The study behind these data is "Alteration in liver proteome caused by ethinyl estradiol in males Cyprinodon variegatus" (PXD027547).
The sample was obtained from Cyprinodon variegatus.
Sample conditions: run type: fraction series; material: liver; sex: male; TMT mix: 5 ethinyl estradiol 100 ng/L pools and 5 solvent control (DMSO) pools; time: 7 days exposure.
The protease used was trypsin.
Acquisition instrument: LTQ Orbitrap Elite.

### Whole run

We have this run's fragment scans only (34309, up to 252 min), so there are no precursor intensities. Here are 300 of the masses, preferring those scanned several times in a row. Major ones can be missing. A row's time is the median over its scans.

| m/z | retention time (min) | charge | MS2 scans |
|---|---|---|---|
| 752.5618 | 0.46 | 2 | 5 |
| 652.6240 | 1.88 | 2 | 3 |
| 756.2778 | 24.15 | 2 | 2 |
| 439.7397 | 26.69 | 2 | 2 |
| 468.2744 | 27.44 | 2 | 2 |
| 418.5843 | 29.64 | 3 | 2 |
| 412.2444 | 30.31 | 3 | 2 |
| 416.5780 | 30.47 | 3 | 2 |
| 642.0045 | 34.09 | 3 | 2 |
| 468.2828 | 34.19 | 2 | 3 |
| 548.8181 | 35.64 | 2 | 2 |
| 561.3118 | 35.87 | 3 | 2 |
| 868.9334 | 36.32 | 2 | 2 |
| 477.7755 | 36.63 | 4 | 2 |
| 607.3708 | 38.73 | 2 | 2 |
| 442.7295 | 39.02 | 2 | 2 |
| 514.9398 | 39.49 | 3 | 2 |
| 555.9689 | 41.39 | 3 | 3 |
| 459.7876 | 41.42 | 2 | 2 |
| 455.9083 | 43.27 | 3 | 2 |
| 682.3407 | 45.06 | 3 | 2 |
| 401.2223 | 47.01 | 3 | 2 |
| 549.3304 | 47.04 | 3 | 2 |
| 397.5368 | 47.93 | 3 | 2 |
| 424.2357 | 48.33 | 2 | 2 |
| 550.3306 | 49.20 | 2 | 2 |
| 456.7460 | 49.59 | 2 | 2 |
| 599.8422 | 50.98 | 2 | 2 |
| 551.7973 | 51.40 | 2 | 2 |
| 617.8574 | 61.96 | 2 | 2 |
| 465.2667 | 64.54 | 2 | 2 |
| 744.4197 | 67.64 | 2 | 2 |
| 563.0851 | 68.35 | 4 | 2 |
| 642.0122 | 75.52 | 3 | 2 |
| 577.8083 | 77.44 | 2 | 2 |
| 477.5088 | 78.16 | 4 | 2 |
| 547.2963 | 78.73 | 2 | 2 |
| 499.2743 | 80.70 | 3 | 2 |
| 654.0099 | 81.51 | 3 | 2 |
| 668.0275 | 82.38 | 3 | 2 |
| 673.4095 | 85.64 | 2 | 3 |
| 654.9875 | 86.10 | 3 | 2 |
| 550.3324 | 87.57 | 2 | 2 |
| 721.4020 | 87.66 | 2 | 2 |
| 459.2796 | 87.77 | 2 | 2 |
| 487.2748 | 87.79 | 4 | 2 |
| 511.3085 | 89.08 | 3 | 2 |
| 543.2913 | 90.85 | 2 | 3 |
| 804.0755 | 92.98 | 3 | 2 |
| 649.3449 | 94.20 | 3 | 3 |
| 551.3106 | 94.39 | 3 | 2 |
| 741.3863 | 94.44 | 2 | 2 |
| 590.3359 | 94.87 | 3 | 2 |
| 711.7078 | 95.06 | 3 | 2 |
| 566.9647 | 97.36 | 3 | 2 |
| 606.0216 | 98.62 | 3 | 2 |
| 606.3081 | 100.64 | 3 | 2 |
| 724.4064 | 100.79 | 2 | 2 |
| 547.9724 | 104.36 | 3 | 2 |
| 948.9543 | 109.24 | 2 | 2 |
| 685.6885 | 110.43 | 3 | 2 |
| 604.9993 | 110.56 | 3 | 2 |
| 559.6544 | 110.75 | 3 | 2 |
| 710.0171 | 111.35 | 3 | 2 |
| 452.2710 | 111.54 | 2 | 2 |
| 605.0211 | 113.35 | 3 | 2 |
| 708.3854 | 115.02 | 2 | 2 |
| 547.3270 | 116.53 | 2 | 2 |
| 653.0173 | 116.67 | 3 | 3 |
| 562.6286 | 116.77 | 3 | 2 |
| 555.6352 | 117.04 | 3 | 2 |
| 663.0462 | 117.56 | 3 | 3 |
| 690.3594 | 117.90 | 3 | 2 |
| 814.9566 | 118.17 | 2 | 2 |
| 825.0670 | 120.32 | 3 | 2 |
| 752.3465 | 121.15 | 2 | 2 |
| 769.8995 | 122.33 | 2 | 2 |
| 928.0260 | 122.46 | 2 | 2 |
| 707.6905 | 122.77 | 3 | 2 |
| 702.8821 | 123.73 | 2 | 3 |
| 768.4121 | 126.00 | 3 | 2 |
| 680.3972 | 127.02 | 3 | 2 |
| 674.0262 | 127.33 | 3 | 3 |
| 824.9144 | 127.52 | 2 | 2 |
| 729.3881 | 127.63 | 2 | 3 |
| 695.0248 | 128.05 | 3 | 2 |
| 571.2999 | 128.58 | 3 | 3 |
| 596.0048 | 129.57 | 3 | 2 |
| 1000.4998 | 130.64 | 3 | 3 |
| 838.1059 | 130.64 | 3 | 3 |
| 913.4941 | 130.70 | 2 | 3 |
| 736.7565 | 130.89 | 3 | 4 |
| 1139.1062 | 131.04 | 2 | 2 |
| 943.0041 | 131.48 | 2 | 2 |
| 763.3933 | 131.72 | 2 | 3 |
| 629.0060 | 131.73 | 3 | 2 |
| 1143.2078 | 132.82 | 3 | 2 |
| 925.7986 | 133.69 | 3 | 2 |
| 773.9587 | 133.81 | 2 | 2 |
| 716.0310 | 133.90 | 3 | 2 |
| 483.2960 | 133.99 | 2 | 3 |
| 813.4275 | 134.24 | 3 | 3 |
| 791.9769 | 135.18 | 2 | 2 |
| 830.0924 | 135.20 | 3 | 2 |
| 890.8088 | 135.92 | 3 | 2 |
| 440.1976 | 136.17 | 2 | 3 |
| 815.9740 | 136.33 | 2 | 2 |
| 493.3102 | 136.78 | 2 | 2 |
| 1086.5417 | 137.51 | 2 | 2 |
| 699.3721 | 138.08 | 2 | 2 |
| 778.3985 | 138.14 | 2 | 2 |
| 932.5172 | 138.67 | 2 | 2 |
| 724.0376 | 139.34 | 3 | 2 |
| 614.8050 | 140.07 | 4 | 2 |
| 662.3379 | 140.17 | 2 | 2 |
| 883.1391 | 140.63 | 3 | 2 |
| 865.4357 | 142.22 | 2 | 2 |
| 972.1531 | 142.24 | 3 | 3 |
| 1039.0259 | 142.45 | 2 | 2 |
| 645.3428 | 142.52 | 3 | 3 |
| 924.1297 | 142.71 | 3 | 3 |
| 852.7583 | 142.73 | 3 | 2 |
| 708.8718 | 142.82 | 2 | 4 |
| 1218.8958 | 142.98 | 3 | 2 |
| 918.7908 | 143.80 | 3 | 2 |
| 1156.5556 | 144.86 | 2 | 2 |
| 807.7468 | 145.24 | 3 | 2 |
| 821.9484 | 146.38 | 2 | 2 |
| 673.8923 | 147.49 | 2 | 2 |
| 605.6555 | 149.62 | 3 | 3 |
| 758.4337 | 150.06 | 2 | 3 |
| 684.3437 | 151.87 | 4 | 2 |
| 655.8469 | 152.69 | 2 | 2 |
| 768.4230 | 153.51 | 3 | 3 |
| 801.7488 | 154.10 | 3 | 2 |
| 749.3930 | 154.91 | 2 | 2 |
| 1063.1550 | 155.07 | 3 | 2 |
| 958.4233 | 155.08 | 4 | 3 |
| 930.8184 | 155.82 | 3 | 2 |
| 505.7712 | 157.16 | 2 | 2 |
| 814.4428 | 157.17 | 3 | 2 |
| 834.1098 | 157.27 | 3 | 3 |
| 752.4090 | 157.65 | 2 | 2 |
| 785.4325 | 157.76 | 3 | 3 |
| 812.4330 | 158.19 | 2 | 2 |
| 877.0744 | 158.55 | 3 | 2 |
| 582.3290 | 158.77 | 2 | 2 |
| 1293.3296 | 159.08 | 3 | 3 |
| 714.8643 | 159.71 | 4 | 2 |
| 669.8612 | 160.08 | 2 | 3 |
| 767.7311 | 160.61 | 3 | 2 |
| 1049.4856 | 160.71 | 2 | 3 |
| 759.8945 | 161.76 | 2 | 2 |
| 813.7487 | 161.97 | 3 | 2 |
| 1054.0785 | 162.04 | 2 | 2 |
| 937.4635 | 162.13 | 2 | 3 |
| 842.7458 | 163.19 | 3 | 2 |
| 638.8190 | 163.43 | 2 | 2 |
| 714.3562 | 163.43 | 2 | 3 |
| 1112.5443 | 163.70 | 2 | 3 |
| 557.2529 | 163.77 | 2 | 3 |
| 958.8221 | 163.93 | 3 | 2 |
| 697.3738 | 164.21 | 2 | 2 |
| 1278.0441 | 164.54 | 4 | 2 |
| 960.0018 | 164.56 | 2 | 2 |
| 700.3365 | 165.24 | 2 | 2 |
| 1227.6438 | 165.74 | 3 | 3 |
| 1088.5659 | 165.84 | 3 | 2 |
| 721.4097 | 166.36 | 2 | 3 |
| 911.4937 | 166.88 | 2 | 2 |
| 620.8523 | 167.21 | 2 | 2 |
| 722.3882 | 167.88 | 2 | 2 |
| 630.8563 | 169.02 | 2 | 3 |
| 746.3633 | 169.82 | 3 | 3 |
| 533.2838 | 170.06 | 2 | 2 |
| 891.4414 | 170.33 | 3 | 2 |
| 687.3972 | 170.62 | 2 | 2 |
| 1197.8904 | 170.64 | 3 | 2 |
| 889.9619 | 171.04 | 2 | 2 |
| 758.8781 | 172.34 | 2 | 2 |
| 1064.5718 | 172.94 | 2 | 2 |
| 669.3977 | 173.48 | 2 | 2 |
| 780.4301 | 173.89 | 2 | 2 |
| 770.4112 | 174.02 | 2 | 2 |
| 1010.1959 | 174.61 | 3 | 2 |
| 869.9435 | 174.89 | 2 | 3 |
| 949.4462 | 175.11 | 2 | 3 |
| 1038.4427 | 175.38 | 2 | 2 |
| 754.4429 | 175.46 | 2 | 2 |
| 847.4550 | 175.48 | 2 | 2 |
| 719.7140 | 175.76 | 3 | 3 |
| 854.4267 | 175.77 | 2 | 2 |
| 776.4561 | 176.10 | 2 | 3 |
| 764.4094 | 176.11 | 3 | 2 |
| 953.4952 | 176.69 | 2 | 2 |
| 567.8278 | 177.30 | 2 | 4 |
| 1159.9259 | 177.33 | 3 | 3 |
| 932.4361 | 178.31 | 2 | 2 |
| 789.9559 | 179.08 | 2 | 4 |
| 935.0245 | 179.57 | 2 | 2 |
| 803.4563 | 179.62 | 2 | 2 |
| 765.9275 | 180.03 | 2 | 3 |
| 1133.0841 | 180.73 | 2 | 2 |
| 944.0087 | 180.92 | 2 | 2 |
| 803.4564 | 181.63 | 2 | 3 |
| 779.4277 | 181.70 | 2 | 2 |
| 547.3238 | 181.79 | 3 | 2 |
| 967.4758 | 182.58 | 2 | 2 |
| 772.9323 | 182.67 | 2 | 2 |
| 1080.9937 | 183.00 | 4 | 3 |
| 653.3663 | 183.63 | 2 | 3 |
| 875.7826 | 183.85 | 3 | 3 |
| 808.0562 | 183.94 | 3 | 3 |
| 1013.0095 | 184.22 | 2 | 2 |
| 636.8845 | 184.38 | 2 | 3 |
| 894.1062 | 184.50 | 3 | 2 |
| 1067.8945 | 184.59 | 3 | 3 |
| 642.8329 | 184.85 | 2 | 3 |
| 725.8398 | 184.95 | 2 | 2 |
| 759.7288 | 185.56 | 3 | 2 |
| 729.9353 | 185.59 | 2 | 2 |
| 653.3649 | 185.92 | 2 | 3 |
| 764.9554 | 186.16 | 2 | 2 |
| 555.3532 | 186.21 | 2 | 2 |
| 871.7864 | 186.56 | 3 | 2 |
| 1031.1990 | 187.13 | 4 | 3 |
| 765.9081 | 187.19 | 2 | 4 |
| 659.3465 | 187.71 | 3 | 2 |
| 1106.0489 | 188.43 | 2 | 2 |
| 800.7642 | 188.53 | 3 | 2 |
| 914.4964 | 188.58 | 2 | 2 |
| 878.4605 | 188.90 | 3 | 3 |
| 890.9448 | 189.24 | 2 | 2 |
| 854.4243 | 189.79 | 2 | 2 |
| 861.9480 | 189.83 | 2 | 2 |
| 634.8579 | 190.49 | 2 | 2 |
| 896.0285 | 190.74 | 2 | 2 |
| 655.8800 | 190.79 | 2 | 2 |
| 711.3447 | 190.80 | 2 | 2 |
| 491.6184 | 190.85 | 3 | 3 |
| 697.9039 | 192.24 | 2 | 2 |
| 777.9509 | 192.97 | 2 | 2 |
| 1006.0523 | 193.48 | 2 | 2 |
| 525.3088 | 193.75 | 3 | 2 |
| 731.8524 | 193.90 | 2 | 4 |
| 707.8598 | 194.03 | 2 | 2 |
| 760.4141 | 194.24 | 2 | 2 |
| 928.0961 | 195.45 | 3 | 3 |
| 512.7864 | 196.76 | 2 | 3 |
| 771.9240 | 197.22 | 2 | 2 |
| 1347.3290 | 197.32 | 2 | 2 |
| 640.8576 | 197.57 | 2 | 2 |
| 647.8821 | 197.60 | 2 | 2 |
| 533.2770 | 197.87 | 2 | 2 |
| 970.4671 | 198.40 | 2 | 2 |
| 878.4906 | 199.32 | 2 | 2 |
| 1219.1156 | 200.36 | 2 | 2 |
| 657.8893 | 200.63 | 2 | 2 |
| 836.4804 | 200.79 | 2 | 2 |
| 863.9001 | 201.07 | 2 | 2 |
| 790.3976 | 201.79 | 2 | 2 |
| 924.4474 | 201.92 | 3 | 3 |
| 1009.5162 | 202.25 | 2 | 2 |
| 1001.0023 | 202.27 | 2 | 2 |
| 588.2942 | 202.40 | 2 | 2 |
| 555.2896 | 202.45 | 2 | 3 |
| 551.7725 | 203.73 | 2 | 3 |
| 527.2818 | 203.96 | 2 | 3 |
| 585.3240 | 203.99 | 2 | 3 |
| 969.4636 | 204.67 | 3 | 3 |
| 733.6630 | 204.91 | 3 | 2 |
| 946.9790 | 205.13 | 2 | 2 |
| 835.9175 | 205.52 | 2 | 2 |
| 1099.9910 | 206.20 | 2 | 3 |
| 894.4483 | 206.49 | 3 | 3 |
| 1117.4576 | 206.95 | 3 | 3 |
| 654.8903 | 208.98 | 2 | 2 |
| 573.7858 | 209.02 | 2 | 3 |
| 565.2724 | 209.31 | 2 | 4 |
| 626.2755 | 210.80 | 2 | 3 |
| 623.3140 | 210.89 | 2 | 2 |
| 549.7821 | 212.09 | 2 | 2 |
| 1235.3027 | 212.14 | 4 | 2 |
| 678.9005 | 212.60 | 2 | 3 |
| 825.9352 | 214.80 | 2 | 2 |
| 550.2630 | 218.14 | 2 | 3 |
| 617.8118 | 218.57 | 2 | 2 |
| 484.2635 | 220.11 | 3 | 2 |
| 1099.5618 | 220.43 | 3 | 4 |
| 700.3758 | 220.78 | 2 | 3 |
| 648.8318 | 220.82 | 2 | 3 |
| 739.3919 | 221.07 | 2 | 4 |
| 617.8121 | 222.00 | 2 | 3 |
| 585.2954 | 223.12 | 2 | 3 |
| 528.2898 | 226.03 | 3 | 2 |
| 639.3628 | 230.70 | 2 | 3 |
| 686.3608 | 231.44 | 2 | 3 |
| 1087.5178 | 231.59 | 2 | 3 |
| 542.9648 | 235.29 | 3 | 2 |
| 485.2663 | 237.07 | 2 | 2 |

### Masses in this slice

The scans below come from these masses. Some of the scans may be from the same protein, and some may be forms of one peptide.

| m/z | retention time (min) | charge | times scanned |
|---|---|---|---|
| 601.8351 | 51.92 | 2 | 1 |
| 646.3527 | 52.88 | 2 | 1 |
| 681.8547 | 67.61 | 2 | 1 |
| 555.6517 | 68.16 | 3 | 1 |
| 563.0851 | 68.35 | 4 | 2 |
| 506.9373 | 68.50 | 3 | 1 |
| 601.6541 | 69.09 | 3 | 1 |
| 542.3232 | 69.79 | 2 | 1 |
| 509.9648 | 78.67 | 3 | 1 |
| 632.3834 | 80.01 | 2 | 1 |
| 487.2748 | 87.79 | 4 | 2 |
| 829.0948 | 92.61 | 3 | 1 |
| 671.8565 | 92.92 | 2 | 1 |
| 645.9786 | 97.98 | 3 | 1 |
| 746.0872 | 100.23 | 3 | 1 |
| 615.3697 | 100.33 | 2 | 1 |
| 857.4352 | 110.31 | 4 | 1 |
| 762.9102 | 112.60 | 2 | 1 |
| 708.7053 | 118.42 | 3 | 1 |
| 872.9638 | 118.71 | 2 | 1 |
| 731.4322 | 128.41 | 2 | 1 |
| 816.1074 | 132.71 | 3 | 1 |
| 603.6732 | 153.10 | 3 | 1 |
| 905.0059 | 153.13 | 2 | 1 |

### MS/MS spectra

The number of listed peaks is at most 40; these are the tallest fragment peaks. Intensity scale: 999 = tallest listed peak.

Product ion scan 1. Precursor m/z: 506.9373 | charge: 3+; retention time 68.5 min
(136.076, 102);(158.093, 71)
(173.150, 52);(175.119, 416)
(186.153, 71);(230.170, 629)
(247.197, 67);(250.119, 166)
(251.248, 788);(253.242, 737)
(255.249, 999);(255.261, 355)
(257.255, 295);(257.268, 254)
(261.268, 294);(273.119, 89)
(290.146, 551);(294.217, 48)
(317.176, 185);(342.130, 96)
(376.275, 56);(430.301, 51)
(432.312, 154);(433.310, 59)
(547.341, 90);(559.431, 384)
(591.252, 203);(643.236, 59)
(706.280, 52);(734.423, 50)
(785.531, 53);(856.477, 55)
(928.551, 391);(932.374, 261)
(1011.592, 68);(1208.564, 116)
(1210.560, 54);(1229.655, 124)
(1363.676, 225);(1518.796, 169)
Identified fragments: y1 +R at 175.119, y2 +D at 290.146, y4 +WD at 591.252, y5 +D at 706.280, y7 +PE at 932.374, b1++ +[TMT6plex]-K[TMT6plex] at 294.217, b4 +PED at 928.551, b6 +WD at 1229.655, y1-NH3 at 158.093, y2-NH3 at 273.119, a1 at 559.431, a3 at 785.531, prec at 1518.796, internal-PED at 342.130, internal-PEDWD at 643.236, intact tag at 230.170
Interpretation: [TMT6plex]-K[TMT6plex]PEDWDDR, 99%
Protein: Calreticulin (A0A3Q2G0E5)

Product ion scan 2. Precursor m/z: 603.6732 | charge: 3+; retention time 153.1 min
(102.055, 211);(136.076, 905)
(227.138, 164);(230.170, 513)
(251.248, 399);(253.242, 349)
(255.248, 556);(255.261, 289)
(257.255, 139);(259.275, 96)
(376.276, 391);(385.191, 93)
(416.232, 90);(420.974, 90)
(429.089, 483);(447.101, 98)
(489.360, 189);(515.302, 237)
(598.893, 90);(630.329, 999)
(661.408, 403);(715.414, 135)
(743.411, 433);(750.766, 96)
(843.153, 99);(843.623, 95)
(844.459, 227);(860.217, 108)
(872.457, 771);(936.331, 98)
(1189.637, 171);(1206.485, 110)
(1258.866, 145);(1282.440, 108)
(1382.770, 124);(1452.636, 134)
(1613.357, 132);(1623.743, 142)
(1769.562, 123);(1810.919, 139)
Identified fragments: y1 +K[TMT6plex] at 376.276, y2 +L at 489.360, y4 +GD at 661.408, b2 +[TMT6plex]-DA at 416.232, b3 +V at 515.302, b4 +D at 630.329, b5 +L at 743.411, b6 +E at 872.457, a5 at 715.414, a6 at 844.459, imm(E) at 102.055, imm(Y) at 136.076, intact tag at 230.170
Interpretation: [TMT6plex]-DAVDLEYLGDLK[TMT6plex], 99%
Protein: Ig-like domain-containing protein (A0A3Q2CJA8)

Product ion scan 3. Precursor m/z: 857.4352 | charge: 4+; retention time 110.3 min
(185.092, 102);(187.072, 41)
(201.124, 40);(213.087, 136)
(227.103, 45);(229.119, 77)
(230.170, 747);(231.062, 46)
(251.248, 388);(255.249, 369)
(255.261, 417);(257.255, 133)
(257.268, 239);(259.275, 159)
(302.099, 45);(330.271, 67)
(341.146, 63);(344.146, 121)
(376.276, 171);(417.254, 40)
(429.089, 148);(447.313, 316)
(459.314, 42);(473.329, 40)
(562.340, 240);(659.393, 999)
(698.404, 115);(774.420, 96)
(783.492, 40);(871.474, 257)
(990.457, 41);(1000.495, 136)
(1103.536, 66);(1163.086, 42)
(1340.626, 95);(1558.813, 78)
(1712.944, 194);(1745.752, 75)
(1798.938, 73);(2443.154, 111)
Identified fragments: y1 +K[TMT6plex] at 376.276, y2 +A at 447.313, y3 +D at 562.340, y4 +P at 659.393, y5 +D at 774.420, y6 +P at 871.474, b2 +ID at 229.119, b3 +D at 344.146, b8 at 1103.536, b17 at 2443.154, a2 at 201.124, internal-DDA at 302.099, internal-PEN at 341.146, internal-K[TMT6plex]PEN at 698.404, internal-PEDWDK[TMT6plex] at 1000.495, intact tag at 230.170
Interpretation: IDDADDTK[TMT6plex]PEDWDK[TMT6plex]PENIPDPDAK[TMT6plex], 90%
Protein: Calreticulin (A0A3Q2G0E5)

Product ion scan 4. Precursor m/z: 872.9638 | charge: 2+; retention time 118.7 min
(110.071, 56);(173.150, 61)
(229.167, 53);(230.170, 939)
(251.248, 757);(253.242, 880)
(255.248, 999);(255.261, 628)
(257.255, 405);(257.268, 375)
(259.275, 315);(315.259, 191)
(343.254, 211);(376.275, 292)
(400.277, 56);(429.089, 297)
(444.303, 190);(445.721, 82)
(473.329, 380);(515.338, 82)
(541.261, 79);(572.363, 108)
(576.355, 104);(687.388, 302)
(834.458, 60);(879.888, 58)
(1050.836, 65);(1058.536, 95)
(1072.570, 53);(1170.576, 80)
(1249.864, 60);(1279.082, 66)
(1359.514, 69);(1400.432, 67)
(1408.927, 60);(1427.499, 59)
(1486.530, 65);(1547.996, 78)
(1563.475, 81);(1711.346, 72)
Identified fragments: y1 +K[TMT6plex] at 376.275, y3 +AE at 576.355, y7 at 1058.536, b1 +[TMT6plex]-L at 343.254, b2 +T at 444.303, b3 +A at 515.338, b4 +G at 572.363, b5 +N[Deamidated] at 687.388, b6 +F at 834.458, a1 at 315.259, intact tag at 230.170
Interpretation: [TMT6plex]-LTAGN[Deamidated]FYGDAEK[TMT6plex], 70%
Protein: Calreticulin (A0A3Q2G0E5), if the peptide is right

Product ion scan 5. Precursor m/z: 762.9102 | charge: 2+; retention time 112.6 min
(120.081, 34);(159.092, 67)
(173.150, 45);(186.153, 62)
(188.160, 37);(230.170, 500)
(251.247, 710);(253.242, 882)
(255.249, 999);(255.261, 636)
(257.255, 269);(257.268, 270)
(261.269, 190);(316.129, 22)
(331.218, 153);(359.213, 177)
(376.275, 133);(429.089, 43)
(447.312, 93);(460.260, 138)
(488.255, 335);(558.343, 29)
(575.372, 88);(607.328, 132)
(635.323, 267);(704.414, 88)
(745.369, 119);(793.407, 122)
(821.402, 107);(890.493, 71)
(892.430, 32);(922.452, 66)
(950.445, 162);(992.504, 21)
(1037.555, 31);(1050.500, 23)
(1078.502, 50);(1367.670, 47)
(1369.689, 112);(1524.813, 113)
Identified fragments: y1 +K[TMT6plex] at 376.275, y2 +A at 447.312, y3 +Q at 575.372, y4 +E at 704.414, y5 +W at 890.493, y6 +F at 1037.555, b1 +[TMT6plex]-E at 359.213, b2 +E at 488.255, b3 +F at 635.323, b4 +W at 821.402, b5 +E at 950.445, b6 +Q at 1078.502, y3-NH3 at 558.343, a1 at 331.218, a2 at 460.260, a3 at 607.328, a4 at 793.407, a5 at 922.452, prec at 1524.813, imm(F) at 120.081, imm(W) at 159.092, intact tag at 230.170
Interpretation: [TMT6plex]-EEFWEQAK[TMT6plex], 99%
Protein: Drebrin 1 (A0A3Q2G3L2)

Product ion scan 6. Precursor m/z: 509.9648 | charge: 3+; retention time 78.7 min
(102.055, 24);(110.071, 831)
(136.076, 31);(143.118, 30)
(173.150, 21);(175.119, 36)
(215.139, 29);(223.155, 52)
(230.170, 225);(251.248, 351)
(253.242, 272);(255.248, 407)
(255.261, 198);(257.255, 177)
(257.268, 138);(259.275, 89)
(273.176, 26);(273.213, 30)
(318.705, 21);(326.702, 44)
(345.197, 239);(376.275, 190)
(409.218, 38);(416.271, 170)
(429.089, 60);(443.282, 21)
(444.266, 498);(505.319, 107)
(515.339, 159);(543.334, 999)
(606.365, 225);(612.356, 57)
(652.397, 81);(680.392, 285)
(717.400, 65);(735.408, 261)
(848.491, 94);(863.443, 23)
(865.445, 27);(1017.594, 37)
Identified fragments: y1 +K[TMT6plex] at 376.275, y2 +E at 505.319, y3 +T at 606.365, y4 +E at 735.408, y5 +I at 848.491, b1 +[TMT6plex]-D at 345.197, b2 +V at 444.266, b3 +V at 543.334, b4 +H at 680.392, y4-H2O at 717.400, a2 at 416.271, a3 at 515.339, a4 at 652.397, imm(E) at 102.055, imm(H) at 110.071, intact tag at 230.170
Interpretation: [TMT6plex]-DVVHIETEK[TMT6plex], 99%
Protein: Protein disulfide-isomerase A5 (A0A3Q2DAV5)

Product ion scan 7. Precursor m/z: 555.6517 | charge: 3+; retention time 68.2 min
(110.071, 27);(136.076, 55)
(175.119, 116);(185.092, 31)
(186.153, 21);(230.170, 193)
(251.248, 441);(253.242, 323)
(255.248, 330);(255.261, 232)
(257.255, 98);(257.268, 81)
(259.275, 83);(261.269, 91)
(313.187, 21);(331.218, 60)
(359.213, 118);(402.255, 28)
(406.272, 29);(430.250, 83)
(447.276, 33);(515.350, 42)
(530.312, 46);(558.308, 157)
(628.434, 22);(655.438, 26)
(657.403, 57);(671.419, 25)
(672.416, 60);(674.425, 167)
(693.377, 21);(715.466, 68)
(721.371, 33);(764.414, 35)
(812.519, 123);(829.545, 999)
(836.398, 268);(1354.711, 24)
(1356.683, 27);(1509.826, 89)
Identified fragments: y1 +R at 175.119, y5 at 829.545, b1 +[TMT6plex]-E at 359.213, b2 +A at 430.250, b3 +Q at 558.308, b4 +Y at 721.371, b5 +D at 836.398, y2-NH3 at 515.350, y3-NH3 at 628.434, y4-NH3 at 715.466, y5-NH3 at 812.519, y5-H2O++ at 406.272, a1 at 331.218, a2 at 402.255, a3 at 530.312, a4 at 693.377, internal-PS at 185.092, internal-PSLK[TMT6plex] at 655.438, imm(Y) at 136.076, intact tag at 230.170
Interpretation: [TMT6plex]-EAQYDPSLK[TMT6plex]R, 99%
Protein: Carbonic anhydrase (A0A3Q2EHU9)

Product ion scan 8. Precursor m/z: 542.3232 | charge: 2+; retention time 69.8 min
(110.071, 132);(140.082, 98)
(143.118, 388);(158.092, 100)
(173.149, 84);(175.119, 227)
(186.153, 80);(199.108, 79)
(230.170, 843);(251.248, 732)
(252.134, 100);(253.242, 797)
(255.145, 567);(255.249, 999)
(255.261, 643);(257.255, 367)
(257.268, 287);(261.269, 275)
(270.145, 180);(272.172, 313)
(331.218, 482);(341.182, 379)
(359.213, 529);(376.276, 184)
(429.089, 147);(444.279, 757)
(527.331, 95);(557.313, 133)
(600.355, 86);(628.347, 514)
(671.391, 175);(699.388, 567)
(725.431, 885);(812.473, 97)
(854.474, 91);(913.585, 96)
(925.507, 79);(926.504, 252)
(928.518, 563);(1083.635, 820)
Identified fragments: y1 +R at 175.119, y2 +P at 272.172, y5 +AAL at 527.331, y7 +PT at 725.431, b1 +[TMT6plex]-E at 359.213, b3 +PT at 557.313, b4 +A at 628.347, b5 +A at 699.388, b6 +L at 812.473, y1-NH3 at 158.092, y2-NH3 at 255.145, a1 at 331.218, a4 at 600.355, a5 at 671.391, prec at 1083.635, internal-PTA-H2O at 252.134, internal-PTA at 270.145, internal-PTAA at 341.182, intact tag at 230.170
Interpretation: [TMT6plex]-EPTAALPR, 99%
Protein: Drebrin 1 (A0A3Q2G3L2)

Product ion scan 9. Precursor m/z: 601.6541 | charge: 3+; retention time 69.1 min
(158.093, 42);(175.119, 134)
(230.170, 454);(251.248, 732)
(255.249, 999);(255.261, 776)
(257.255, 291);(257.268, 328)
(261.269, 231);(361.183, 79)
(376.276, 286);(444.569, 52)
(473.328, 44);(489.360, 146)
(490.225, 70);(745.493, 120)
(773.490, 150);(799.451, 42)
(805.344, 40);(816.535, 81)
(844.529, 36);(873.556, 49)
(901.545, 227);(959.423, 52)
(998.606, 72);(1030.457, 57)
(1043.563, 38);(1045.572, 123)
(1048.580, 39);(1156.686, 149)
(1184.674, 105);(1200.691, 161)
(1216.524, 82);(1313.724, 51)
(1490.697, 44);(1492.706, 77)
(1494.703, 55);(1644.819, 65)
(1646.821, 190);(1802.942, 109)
Identified fragments: y1 +R at 175.119, y3 +GE at 361.183, y4 +E at 490.225, y6 +WE at 805.344, y8 +GP at 959.423, y9 +A at 1030.457, y11 +GE at 1216.524, b3 +[TMT6plex]-K[TMT6plex]GE at 773.490, b4 +A at 844.529, b5 +G at 901.545, b6 +P at 998.606, b7 +W at 1184.674, b8 +E at 1313.724, y1-NH3 at 158.093, a3 at 745.493, a4 at 816.535, a5 at 873.556, a7 at 1156.686, prec at 1802.942, intact tag at 230.170
Interpretation: [TMT6plex]-K[TMT6plex]GEAGPWEEGER, 99%
Protein: Ig-like domain-containing protein (A0A3Q2CJA8)

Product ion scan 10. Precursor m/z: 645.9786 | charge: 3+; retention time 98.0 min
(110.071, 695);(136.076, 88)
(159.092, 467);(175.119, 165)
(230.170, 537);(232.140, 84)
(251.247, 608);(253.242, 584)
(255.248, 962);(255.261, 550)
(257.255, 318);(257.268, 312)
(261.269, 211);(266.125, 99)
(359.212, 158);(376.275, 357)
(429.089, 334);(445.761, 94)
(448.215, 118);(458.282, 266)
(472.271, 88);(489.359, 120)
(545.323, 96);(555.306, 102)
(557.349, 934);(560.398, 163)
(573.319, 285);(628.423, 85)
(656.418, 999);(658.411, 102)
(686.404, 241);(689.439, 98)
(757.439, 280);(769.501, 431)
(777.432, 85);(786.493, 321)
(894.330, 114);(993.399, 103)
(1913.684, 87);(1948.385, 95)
Identified fragments: y1 +R at 175.119, y2 +G at 232.140, y4 +SE at 448.215, y8 at 894.330, y9 +V at 993.399, b3 +[TMT6plex]-GQG at 472.271, b4 +T at 573.319, b5 +I at 686.404, b6 +A at 757.439, b4-H2O at 555.306, a4 at 545.323, a5 at 658.411, imm(W) at 159.092, intact tag at 230.170
Interpretation: [TMT6plex]-GQGTIAWVNC[Carbamidomethyl]GDSEGR, 99%
Protein: Protein disulfide-isomerase A5 (A0A3Q2DAV5)

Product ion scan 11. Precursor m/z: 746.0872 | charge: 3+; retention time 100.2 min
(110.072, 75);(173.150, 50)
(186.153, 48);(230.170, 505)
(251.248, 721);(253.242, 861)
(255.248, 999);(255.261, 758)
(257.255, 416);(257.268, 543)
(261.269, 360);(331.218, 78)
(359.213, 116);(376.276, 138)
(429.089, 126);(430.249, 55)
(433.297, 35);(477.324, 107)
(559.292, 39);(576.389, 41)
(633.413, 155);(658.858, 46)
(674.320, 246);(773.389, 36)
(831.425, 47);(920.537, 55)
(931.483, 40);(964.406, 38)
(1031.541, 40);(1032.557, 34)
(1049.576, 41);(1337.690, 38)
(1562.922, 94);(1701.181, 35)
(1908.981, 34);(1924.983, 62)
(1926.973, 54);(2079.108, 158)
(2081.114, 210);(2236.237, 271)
Identified fragments: y1 +K[TMT6plex] at 376.276, y2 +T at 477.324, y3 +V at 576.389, y4 +G at 633.413, y6 +TW at 920.537, y7 +E at 1049.576, y10 +VGK[TMT6plex] at 1562.922, b1 +[TMT6plex]-E at 359.213, b2 +A at 430.249, b3 +E at 559.292, b4 +D at 674.320, b5 +V at 773.389, b8++ +GK[TMT6plex]E at 658.858, y7-NH3 at 1032.557, a1 at 331.218, prec at 2236.237, intact tag at 230.170
Interpretation: [TMT6plex]-EAEDVGK[TMT6plex]ETWGVTK[TMT6plex], 99%
Protein: Calreticulin (A0A3Q2G0E5)

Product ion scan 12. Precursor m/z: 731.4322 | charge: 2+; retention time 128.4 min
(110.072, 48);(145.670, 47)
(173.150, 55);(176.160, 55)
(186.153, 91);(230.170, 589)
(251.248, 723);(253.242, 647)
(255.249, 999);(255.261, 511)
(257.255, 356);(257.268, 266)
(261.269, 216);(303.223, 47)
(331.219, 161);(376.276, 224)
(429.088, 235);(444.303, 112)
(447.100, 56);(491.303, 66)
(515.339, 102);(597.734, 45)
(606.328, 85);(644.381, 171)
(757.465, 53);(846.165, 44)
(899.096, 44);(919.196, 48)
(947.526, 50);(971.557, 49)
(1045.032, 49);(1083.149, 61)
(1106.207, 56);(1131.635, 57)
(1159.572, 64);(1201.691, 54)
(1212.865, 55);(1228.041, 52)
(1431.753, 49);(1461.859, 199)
Identified fragments: y1 +K[TMT6plex] at 376.276, y2 +D at 491.303, y3 +D at 606.328, y6 +ELV at 947.526, b1 +[TMT6plex]-T at 331.219, b2 +L at 444.303, b3 +A at 515.339, b4 +E at 644.381, b5 +L at 757.465, b7 +VD at 971.557, a1 at 303.223, prec at 1461.859, intact tag at 230.170
Interpretation: [TMT6plex]-TLAELVDDK[TMT6plex], 99%
Protein: Syntaxin binding protein 3 (A0A3Q2E4Y2)

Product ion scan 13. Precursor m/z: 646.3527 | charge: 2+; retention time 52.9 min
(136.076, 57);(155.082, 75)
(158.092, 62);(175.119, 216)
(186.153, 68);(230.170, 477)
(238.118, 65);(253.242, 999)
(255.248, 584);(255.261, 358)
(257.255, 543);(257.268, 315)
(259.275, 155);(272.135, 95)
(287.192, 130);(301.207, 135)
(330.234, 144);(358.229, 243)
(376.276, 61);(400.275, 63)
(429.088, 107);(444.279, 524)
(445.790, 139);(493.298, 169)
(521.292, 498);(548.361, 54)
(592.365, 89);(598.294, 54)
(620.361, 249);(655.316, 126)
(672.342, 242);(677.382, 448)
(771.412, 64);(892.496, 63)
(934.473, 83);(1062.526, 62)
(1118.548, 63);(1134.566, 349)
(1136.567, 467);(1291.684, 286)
Identified fragments: y1 +R at 175.119, y6 at 672.342, y7 +V at 771.412, y8 +Y at 934.473, b1 +[TMT6plex]-G at 287.192, b2 +A at 358.229, b3 +Y at 521.292, b4 +V at 620.361, b5 +G at 677.382, y1-NH3 at 158.092, y2-NH3 at 272.135, y5-NH3 at 598.294, y6-NH3 at 655.316, a2 at 330.234, a3 at 493.298, a4 at 592.365, imm(Y) at 136.076, intact tag at 230.170
Interpretation: [TMT6plex]-GAYVGPTQNR, 99%
Protein: monoamine oxidase (A0A3Q2CV34)

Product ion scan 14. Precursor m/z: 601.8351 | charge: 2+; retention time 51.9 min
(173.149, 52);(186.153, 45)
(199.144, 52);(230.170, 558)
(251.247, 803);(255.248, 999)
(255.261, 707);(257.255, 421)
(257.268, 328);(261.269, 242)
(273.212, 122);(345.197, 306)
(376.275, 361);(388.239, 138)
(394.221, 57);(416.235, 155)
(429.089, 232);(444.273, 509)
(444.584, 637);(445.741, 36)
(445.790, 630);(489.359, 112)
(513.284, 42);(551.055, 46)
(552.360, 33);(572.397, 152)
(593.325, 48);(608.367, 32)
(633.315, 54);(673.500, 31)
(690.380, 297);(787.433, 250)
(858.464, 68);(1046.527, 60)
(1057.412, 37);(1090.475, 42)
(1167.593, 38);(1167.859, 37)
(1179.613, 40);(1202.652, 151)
Identified fragments: y1 +K[TMT6plex] at 376.275, y3 +GC[Carbamidomethyl] at 593.325, y4 +P at 690.380, y5 +P at 787.433, y5++ at 394.221, y6 +A at 858.464, b1 +[TMT6plex]-D at 345.197, b2 +A at 416.235, b3 +P at 513.284, a2 at 388.239, prec at 1202.652, intact tag at 230.170
Interpretation: [TMT6plex]-DAPPGC[Carbamidomethyl]K[TMT6plex], 99%
Protein: Peptidyl arginine deiminase, type II (A0A3Q2GPP6)

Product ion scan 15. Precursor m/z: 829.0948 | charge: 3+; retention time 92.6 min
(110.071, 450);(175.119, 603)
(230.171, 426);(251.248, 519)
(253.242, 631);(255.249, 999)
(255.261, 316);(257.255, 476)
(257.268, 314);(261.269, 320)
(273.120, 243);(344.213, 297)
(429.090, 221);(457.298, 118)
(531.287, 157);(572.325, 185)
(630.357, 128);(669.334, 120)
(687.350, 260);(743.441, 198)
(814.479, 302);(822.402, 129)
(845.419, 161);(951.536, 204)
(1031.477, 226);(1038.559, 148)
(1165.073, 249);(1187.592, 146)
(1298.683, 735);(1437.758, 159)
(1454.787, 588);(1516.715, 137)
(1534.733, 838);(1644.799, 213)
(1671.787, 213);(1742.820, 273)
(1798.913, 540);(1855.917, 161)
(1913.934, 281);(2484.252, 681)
Identified fragments: y1 +R at 175.119, y5 at 531.287, y6 +V at 630.357, y7 +L at 743.441, y8 +A at 814.479, y9 +H at 951.536, y10 +S at 1038.559, y12 +PY at 1298.683, y13 +R at 1454.787, y17 at 1798.913, y18 +D at 1913.934, b1 +[TMT6plex]-N at 344.213, b2 +I at 457.298, b3 +D at 572.325, b4 +D at 687.350, b6 +GT at 845.419, b8 +AD at 1031.477, b9 +R at 1187.592, b12 +PYS at 1534.733, b13 +H at 1671.787, b14 +A at 1742.820, b15 +L at 1855.917, y2-NH3 at 273.120, y13-NH3 at 1437.758, b4-H2O at 669.334, b12-H2O at 1516.715, imm(H) at 110.071, intact tag at 230.171
Interpretation: [TMT6plex]-NIDDGTADRPYSHALVAGIDR, 99%
Protein: 60S ribosomal protein L27 (A0A3Q2D2Q8)

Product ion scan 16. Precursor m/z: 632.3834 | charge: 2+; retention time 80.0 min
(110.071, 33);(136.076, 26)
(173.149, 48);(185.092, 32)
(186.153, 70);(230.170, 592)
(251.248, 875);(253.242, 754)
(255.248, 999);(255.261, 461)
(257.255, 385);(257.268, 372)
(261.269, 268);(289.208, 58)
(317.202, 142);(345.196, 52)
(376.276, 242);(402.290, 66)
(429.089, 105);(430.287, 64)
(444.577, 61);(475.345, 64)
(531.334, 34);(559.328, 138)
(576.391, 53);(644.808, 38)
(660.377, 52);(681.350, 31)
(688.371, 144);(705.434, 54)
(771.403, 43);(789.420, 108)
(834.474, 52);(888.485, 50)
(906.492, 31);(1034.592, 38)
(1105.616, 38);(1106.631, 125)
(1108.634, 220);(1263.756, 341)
Identified fragments: y1 +K[TMT6plex] at 376.276, y2 +V at 475.345, y3 +T at 576.391, y4 +E at 705.434, y5 +E at 834.474, b1 +[TMT6plex]-S at 317.202, b2 +L at 430.287, b3 +E at 559.328, b4 +E at 688.371, b5 +T at 789.420, b6 +V at 888.485, b5-H2O at 771.403, a1 at 289.208, a2 at 402.290, a3 at 531.334, a4 at 660.377, prec at 1263.756, intact tag at 230.170
Interpretation: [TMT6plex]-SLEETVK[TMT6plex], 95%
Protein: Tax1-binding protein 3 (A0A3Q2C9C3)

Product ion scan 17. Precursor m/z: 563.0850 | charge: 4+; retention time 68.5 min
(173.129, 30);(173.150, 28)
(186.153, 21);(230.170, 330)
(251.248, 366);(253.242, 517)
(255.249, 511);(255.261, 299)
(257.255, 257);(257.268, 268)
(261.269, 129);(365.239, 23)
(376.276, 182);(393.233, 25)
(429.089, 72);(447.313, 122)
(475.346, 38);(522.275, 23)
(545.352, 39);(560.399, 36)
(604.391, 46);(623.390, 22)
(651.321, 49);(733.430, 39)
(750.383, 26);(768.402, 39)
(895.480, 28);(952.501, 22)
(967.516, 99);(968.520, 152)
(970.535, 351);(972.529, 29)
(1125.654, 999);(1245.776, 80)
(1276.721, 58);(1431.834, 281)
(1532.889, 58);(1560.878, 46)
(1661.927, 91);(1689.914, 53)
Identified fragments: y1 +K[TMT6plex] at 376.276, y2 +A at 447.313, y3 +I at 560.399, b5 at 1245.776, b5++ at 623.390, b7 +AD at 1431.834, b8 +E at 1560.878, b9 +E at 1689.914, a8 at 1532.889, a9 at 1661.927, intact tag at 230.170
Interpretation: [TMT6plex]-AK[TMT6plex]K[TMT6plex]DDADEEIAK[TMT6plex], 90%
Protein: Calnexin (A0A3Q2CM77)

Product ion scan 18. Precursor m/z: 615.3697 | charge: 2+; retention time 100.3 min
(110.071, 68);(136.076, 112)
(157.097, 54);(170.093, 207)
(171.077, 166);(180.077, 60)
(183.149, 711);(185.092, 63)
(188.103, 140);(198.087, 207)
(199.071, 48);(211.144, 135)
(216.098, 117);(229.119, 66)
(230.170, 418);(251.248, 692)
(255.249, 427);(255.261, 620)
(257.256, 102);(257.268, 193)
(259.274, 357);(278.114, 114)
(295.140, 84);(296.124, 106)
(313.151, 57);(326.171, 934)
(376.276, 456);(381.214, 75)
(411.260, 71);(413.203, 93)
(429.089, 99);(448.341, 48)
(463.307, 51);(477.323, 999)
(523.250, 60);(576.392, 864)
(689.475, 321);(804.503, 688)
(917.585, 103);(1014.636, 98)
Identified fragments: y1 +K[TMT6plex] at 376.276, y2 +T at 477.323, y3 +V at 576.392, y4 +I at 689.475, y5 +D at 804.503, y6 +I at 917.585, y7 +P at 1014.636, b2 +QS at 216.098, b3 +P at 313.151, b2-H2O at 198.087, b2-NH3 at 199.071, b3-H2O at 295.140, b3-NH3 at 296.124, b5-H2O at 523.250, a2 at 188.103, internal-SP-CO at 157.097, internal-PI-CO at 183.149, internal-SP at 185.092, internal-PI at 211.144, internal-ID at 229.119, internal-PID at 326.171, internal-SPID at 413.203, intact tag at 230.170
Interpretation: QSPIDIVTK[TMT6plex], 99%
Protein: Carbonic anhydrase (A0A3Q2EHU9)

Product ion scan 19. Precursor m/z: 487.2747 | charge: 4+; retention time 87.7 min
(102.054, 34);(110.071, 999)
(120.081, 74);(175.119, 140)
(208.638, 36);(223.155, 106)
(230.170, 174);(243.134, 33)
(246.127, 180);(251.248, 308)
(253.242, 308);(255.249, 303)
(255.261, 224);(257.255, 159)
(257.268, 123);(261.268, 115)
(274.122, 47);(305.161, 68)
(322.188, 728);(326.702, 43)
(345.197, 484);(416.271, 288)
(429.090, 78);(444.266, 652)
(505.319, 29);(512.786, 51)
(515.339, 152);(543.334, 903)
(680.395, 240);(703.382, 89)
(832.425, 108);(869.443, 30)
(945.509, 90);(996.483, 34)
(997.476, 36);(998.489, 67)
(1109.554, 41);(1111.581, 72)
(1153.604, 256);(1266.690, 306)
Against scan 6, this peptide measures about 418.20 Da heavier. The peaks in common include scan 6's b1, b2, b3 and b4. Shifted by that mass: scan 6's y4 to 1153.604 (y7 here), y5 to 1266.690 (y8 here).
Identified fragments: y1 +R at 175.119, y2 +F at 322.188, y6++ at 512.786, y7 +E at 1153.604, y8 +I at 1266.690, b1 +[TMT6plex]-D at 345.197, b2 +V at 444.266, b3 +V at 543.334, b4 +H at 680.395, y2-NH3 at 305.161, a2 at 416.271, a3 at 515.339, internal-IE at 243.134, internal-TEK[TMT6plex]D at 703.382, imm(E) at 102.054, imm(H) at 110.071, imm(F) at 120.081, intact tag at 230.170
Interpretation: [TMT6plex]-DVVHIETEK[TMT6plex]DFR, 99%
Protein: Protein disulfide-isomerase A5 (A0A3Q2DAV5)

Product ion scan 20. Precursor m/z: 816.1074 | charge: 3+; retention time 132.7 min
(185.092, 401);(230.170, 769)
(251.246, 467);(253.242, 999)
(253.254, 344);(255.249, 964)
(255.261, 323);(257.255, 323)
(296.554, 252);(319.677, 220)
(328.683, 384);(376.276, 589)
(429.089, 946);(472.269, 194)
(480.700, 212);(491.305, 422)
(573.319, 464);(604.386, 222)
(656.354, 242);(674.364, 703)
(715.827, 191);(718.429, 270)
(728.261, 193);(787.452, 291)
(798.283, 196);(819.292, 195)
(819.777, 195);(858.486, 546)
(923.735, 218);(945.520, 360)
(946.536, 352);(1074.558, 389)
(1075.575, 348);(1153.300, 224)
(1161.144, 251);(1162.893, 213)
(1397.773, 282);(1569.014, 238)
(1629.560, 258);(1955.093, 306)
Identified fragments: y1 +K[TMT6plex] at 376.276, y2 +D at 491.305, y3 +L at 604.386, y4 +N at 718.429, y6 +DL at 946.536, y7 +E at 1075.575, b2 +[TMT6plex]-NQ at 472.269, b3 +T at 573.319, b4 +T at 674.364, b5 +I at 787.452, b6 +A at 858.486, b7 +S at 945.520, b8 +E at 1074.558, b4-H2O at 656.354, intact tag at 230.170
Interpretation: [TMT6plex]-NQTTIASEPSIEDLNLDK[TMT6plex], 99%
Protein: Drebrin 1 (A0A3Q2G3L2)

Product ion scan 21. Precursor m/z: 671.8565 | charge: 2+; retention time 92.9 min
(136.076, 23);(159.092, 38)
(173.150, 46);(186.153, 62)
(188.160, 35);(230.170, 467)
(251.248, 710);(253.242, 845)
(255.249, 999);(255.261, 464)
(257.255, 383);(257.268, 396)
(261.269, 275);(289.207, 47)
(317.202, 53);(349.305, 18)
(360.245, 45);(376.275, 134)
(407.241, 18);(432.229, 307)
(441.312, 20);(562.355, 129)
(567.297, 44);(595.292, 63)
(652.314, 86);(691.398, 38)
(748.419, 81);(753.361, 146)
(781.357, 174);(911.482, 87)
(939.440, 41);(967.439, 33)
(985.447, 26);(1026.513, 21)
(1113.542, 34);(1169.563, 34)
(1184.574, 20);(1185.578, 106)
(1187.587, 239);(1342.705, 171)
Identified fragments: y1 +K[TMT6plex] at 376.275, y2 +W at 562.355, y3 +E at 691.398, y4 +G at 748.419, y5 +Y at 911.482, y6 +D at 1026.513, b1 +[TMT6plex]-S at 317.202, b2 +D at 432.229, b3 +Y at 595.292, b4 +G at 652.314, b5 +E at 781.357, b6 +W at 967.439, a1 at 289.207, a3 at 567.297, a5 at 753.361, a6 at 939.440, prec at 1342.705, imm(Y) at 136.076, imm(W) at 159.092, intact tag at 230.170
Interpretation: [TMT6plex]-SDYGEWK[TMT6plex], 99%
Protein: Calreticulin (A0A3Q2G0E5)

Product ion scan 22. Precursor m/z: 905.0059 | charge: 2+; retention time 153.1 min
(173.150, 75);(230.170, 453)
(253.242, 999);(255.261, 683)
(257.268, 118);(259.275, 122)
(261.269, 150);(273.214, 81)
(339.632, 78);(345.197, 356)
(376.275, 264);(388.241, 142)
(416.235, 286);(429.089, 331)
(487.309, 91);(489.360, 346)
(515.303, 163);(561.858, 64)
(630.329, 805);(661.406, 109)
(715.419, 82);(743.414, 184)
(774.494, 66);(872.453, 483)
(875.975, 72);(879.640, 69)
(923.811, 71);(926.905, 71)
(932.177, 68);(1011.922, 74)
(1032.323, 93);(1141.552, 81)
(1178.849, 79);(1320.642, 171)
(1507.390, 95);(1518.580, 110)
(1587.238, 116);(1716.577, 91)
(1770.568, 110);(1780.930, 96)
Same neutral mass as scan 2, in a different charge state and at about the same time. Shared peaks include scan 2's b2, b3, b4, b5, b6, y1, y2 and y4.
Identified fragments: y1 +K[TMT6plex] at 376.275, y2 +L at 489.360, y4 +GD at 661.406, y5 +L at 774.494, b1 +[TMT6plex]-D at 345.197, b2 +A at 416.235, b3 +V at 515.303, b4 +D at 630.329, b5 +L at 743.414, b6 +E at 872.453, b10 at 1320.642, a2 at 388.241, a3 at 487.309, a5 at 715.419, intact tag at 230.170
Interpretation: [TMT6plex]-DAVDLEYLGDLK[TMT6plex], 99%
Protein: Ig-like domain-containing protein (A0A3Q2CJA8)

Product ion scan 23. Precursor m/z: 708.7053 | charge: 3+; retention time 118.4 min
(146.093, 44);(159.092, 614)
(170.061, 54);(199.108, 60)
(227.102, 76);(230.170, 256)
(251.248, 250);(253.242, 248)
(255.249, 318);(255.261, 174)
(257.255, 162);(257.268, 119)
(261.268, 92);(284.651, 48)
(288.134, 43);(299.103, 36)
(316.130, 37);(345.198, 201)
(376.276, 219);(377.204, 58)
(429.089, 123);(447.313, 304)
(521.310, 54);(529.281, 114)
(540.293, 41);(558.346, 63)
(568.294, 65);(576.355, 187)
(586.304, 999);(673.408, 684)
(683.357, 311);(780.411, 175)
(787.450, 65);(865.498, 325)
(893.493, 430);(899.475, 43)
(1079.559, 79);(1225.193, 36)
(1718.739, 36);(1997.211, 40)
Identified fragments: y1 +K[TMT6plex] at 376.276, y2 +A at 447.313, y3 +E at 576.355, y4 +P at 673.408, y5 +N at 787.450, b1 +[TMT6plex]-D at 345.198, b3 +PS at 529.281, b4 +G at 586.304, b5 +P at 683.357, b6 +P at 780.411, b7 +L at 893.493, y3-H2O at 558.346, y6-NH3 at 899.475, b4-H2O at 568.294, a7 at 865.498, internal-PE-CO at 199.108, internal-PE at 227.102, internal-WE-CO at 288.134, internal-WE at 316.130, imm(W) at 159.092, intact tag at 230.170
Interpretation: [TMT6plex]-DPSGPPLWEENPEAK[TMT6plex], 99%
Protein: Protein disulfide-isomerase A5 (A0A3Q2DAV5)

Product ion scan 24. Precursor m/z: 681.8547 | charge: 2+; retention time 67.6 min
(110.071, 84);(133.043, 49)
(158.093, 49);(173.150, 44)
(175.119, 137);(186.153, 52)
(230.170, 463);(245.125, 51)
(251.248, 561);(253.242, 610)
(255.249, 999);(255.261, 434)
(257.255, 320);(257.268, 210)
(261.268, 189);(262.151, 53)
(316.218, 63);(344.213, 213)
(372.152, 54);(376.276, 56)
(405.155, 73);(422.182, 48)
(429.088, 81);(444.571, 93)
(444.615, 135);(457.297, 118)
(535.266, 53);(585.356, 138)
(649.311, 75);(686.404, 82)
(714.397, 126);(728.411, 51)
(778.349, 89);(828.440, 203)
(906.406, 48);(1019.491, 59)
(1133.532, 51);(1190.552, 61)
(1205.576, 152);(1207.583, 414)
Identified fragments: y1 +R at 175.119, y2 +S at 262.151, y3 +C[Carbamidomethyl] at 422.182, y4 +I at 535.266, y5 +N at 649.311, y6 +E at 778.349, y7 +Q at 906.406, y8 +L at 1019.491, b1 +[TMT6plex]-N at 344.213, b2 +L at 457.297, b3 +Q at 585.356, b4 +E at 714.397, b5 +N at 828.440, y1-NH3 at 158.093, y2-NH3 at 245.125, y3-NH3 at 405.155, a1 at 316.218, a4 at 686.404, internal-QEN at 372.152, imm(C(cam)) at 133.043, intact tag at 230.170
Interpretation: [TMT6plex]-NLQENIC[Carbamidomethyl]SR, 99%
Protein: Uncharacterized protein (A0A3Q2DAV9)

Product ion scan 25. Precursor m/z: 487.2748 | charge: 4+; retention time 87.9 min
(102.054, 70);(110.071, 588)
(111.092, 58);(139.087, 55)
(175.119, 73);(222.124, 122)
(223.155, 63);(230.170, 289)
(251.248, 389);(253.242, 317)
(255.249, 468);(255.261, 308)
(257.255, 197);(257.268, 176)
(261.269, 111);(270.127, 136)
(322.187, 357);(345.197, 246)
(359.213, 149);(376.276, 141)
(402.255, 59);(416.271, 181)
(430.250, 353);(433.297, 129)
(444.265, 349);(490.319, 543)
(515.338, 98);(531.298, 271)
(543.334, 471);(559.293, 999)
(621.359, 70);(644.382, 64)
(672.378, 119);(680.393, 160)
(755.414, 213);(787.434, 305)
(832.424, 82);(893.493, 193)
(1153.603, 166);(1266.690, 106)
The same precursor as scan 19 and at about the same time. The peaks in common include that scan's b1, b2, b3, b4, y1, y2, y7 and y8.
Identified fragments: y1 +R at 175.119, y2 +F at 322.187, y7 at 1153.603, y8 +I at 1266.690, b1 +[TMT6plex]-D at 345.197, b2 +V at 444.265, b3 +V at 543.334, b4 +H at 680.393, a2 at 416.271, a3 at 515.338, imm(E) at 102.054, imm(H) at 110.071, intact tag at 230.170
Interpretation: [TMT6plex]-DVVHIETEK[TMT6plex]DFR, 99%
Protein: Protein disulfide-isomerase A5 (A0A3Q2DAV5)

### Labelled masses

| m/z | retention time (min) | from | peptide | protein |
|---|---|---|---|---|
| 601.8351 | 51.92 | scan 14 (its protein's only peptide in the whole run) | [TMT6plex]-DAPPGC[Carbamidomethyl]K[TMT6plex] | Peptidyl arginine deiminase, type II (A0A3Q2GPP6) (rests on one peptide) |
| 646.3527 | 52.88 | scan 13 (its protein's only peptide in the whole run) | [TMT6plex]-GAYVGPTQNR | monoamine oxidase (A0A3Q2CV34) (rests on one peptide) |
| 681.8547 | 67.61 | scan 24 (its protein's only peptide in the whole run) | [TMT6plex]-NLQENIC[Carbamidomethyl]SR | Uncharacterized protein (A0A3Q2DAV9) (rests on one peptide) |
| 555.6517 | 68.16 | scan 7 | [TMT6plex]-EAQYDPSLK[TMT6plex]R | Carbonic anhydrase (A0A3Q2EHU9) |
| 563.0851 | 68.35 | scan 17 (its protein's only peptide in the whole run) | [TMT6plex]-AK[TMT6plex]K[TMT6plex]DDADEEIAK[TMT6plex] | Calnexin (A0A3Q2CM77) (rests on one peptide) |
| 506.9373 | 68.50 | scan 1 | [TMT6plex]-K[TMT6plex]PEDWDDR | Calreticulin (A0A3Q2G0E5) |
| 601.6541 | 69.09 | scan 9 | [TMT6plex]-K[TMT6plex]GEAGPWEEGER | Ig-like domain-containing protein (A0A3Q2CJA8) |
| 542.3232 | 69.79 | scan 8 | [TMT6plex]-EPTAALPR | Drebrin 1 (A0A3Q2G3L2) |
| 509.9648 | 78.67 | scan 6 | [TMT6plex]-DVVHIETEK[TMT6plex] | Protein disulfide-isomerase A5 (A0A3Q2DAV5) |
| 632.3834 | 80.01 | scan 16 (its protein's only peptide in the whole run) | [TMT6plex]-SLEETVK[TMT6plex] | Tax1-binding protein 3 (A0A3Q2C9C3) (rests on one peptide) |
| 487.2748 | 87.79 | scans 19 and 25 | [TMT6plex]-DVVHIETEK[TMT6plex]DFR | Protein disulfide-isomerase A5 (A0A3Q2DAV5) |
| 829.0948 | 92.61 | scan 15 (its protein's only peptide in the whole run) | [TMT6plex]-NIDDGTADRPYSHALVAGIDR | 60S ribosomal protein L27 (A0A3Q2D2Q8) (rests on one peptide) |
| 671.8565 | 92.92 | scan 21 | [TMT6plex]-SDYGEWK[TMT6plex] | Calreticulin (A0A3Q2G0E5) |
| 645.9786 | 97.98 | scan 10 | [TMT6plex]-GQGTIAWVNC[Carbamidomethyl]GDSEGR | Protein disulfide-isomerase A5 (A0A3Q2DAV5) |
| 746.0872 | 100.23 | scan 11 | [TMT6plex]-EAEDVGK[TMT6plex]ETWGVTK[TMT6plex] | Calreticulin (A0A3Q2G0E5) |
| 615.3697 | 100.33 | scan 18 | QSPIDIVTK[TMT6plex] | Carbonic anhydrase (A0A3Q2EHU9) |
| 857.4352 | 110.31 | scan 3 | IDDADDTK[TMT6plex]PEDWDK[TMT6plex]PENIPDPDAK[TMT6plex] | Calreticulin (A0A3Q2G0E5) |
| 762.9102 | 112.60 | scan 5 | [TMT6plex]-EEFWEQAK[TMT6plex] | Drebrin 1 (A0A3Q2G3L2) |
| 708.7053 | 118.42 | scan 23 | [TMT6plex]-DPSGPPLWEENPEAK[TMT6plex] | Protein disulfide-isomerase A5 (A0A3Q2DAV5) |
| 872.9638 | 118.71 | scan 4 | [TMT6plex]-LTAGN[Deamidated]FYGDAEK[TMT6plex] (uncertain) | Calreticulin (A0A3Q2G0E5), if the peptide is right |
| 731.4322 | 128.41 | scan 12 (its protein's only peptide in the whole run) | [TMT6plex]-TLAELVDDK[TMT6plex] | Syntaxin binding protein 3 (A0A3Q2E4Y2) (rests on one peptide) |
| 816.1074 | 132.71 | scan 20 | [TMT6plex]-NQTTIASEPSIEDLNLDK[TMT6plex] | Drebrin 1 (A0A3Q2G3L2) |
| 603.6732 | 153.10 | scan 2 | [TMT6plex]-DAVDLEYLGDLK[TMT6plex] | Ig-like domain-containing protein (A0A3Q2CJA8) |
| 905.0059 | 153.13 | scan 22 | [TMT6plex]-DAVDLEYLGDLK[TMT6plex] | Ig-like domain-containing protein (A0A3Q2CJA8) |

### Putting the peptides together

- Scans 1, 3, 11 and 21: 4 peptides of Calreticulin (A0A3Q2G0E5). These scans cover residues 43-49, 214-221, 224-247 and 337-350 of its 421 residues. Scan 4 may belong here too.
- Scans 2, 9 and 22: 2 peptides of Ig-like domain-containing protein (A0A3Q2CJA8). These scans cover residues 65-76 and 153-164 of its 253 residues.
- Scans 5, 8 and 20: 3 peptides of Drebrin 1 (A0A3Q2G3L2). These scans cover residues 9-16, 114-121 and 187-204 of its 507 residues.
- Scans 6, 10, 19, 23 and 25: 4 peptides of Protein disulfide-isomerase A5 (A0A3Q2DAV5). These scans cover residues 83-98 and 144-170 of its 323 residues.
- Scans 7 and 18: 2 peptides of Carbonic anhydrase (A0A3Q2EHU9). These scans cover residues 28-46 of its 260 residues.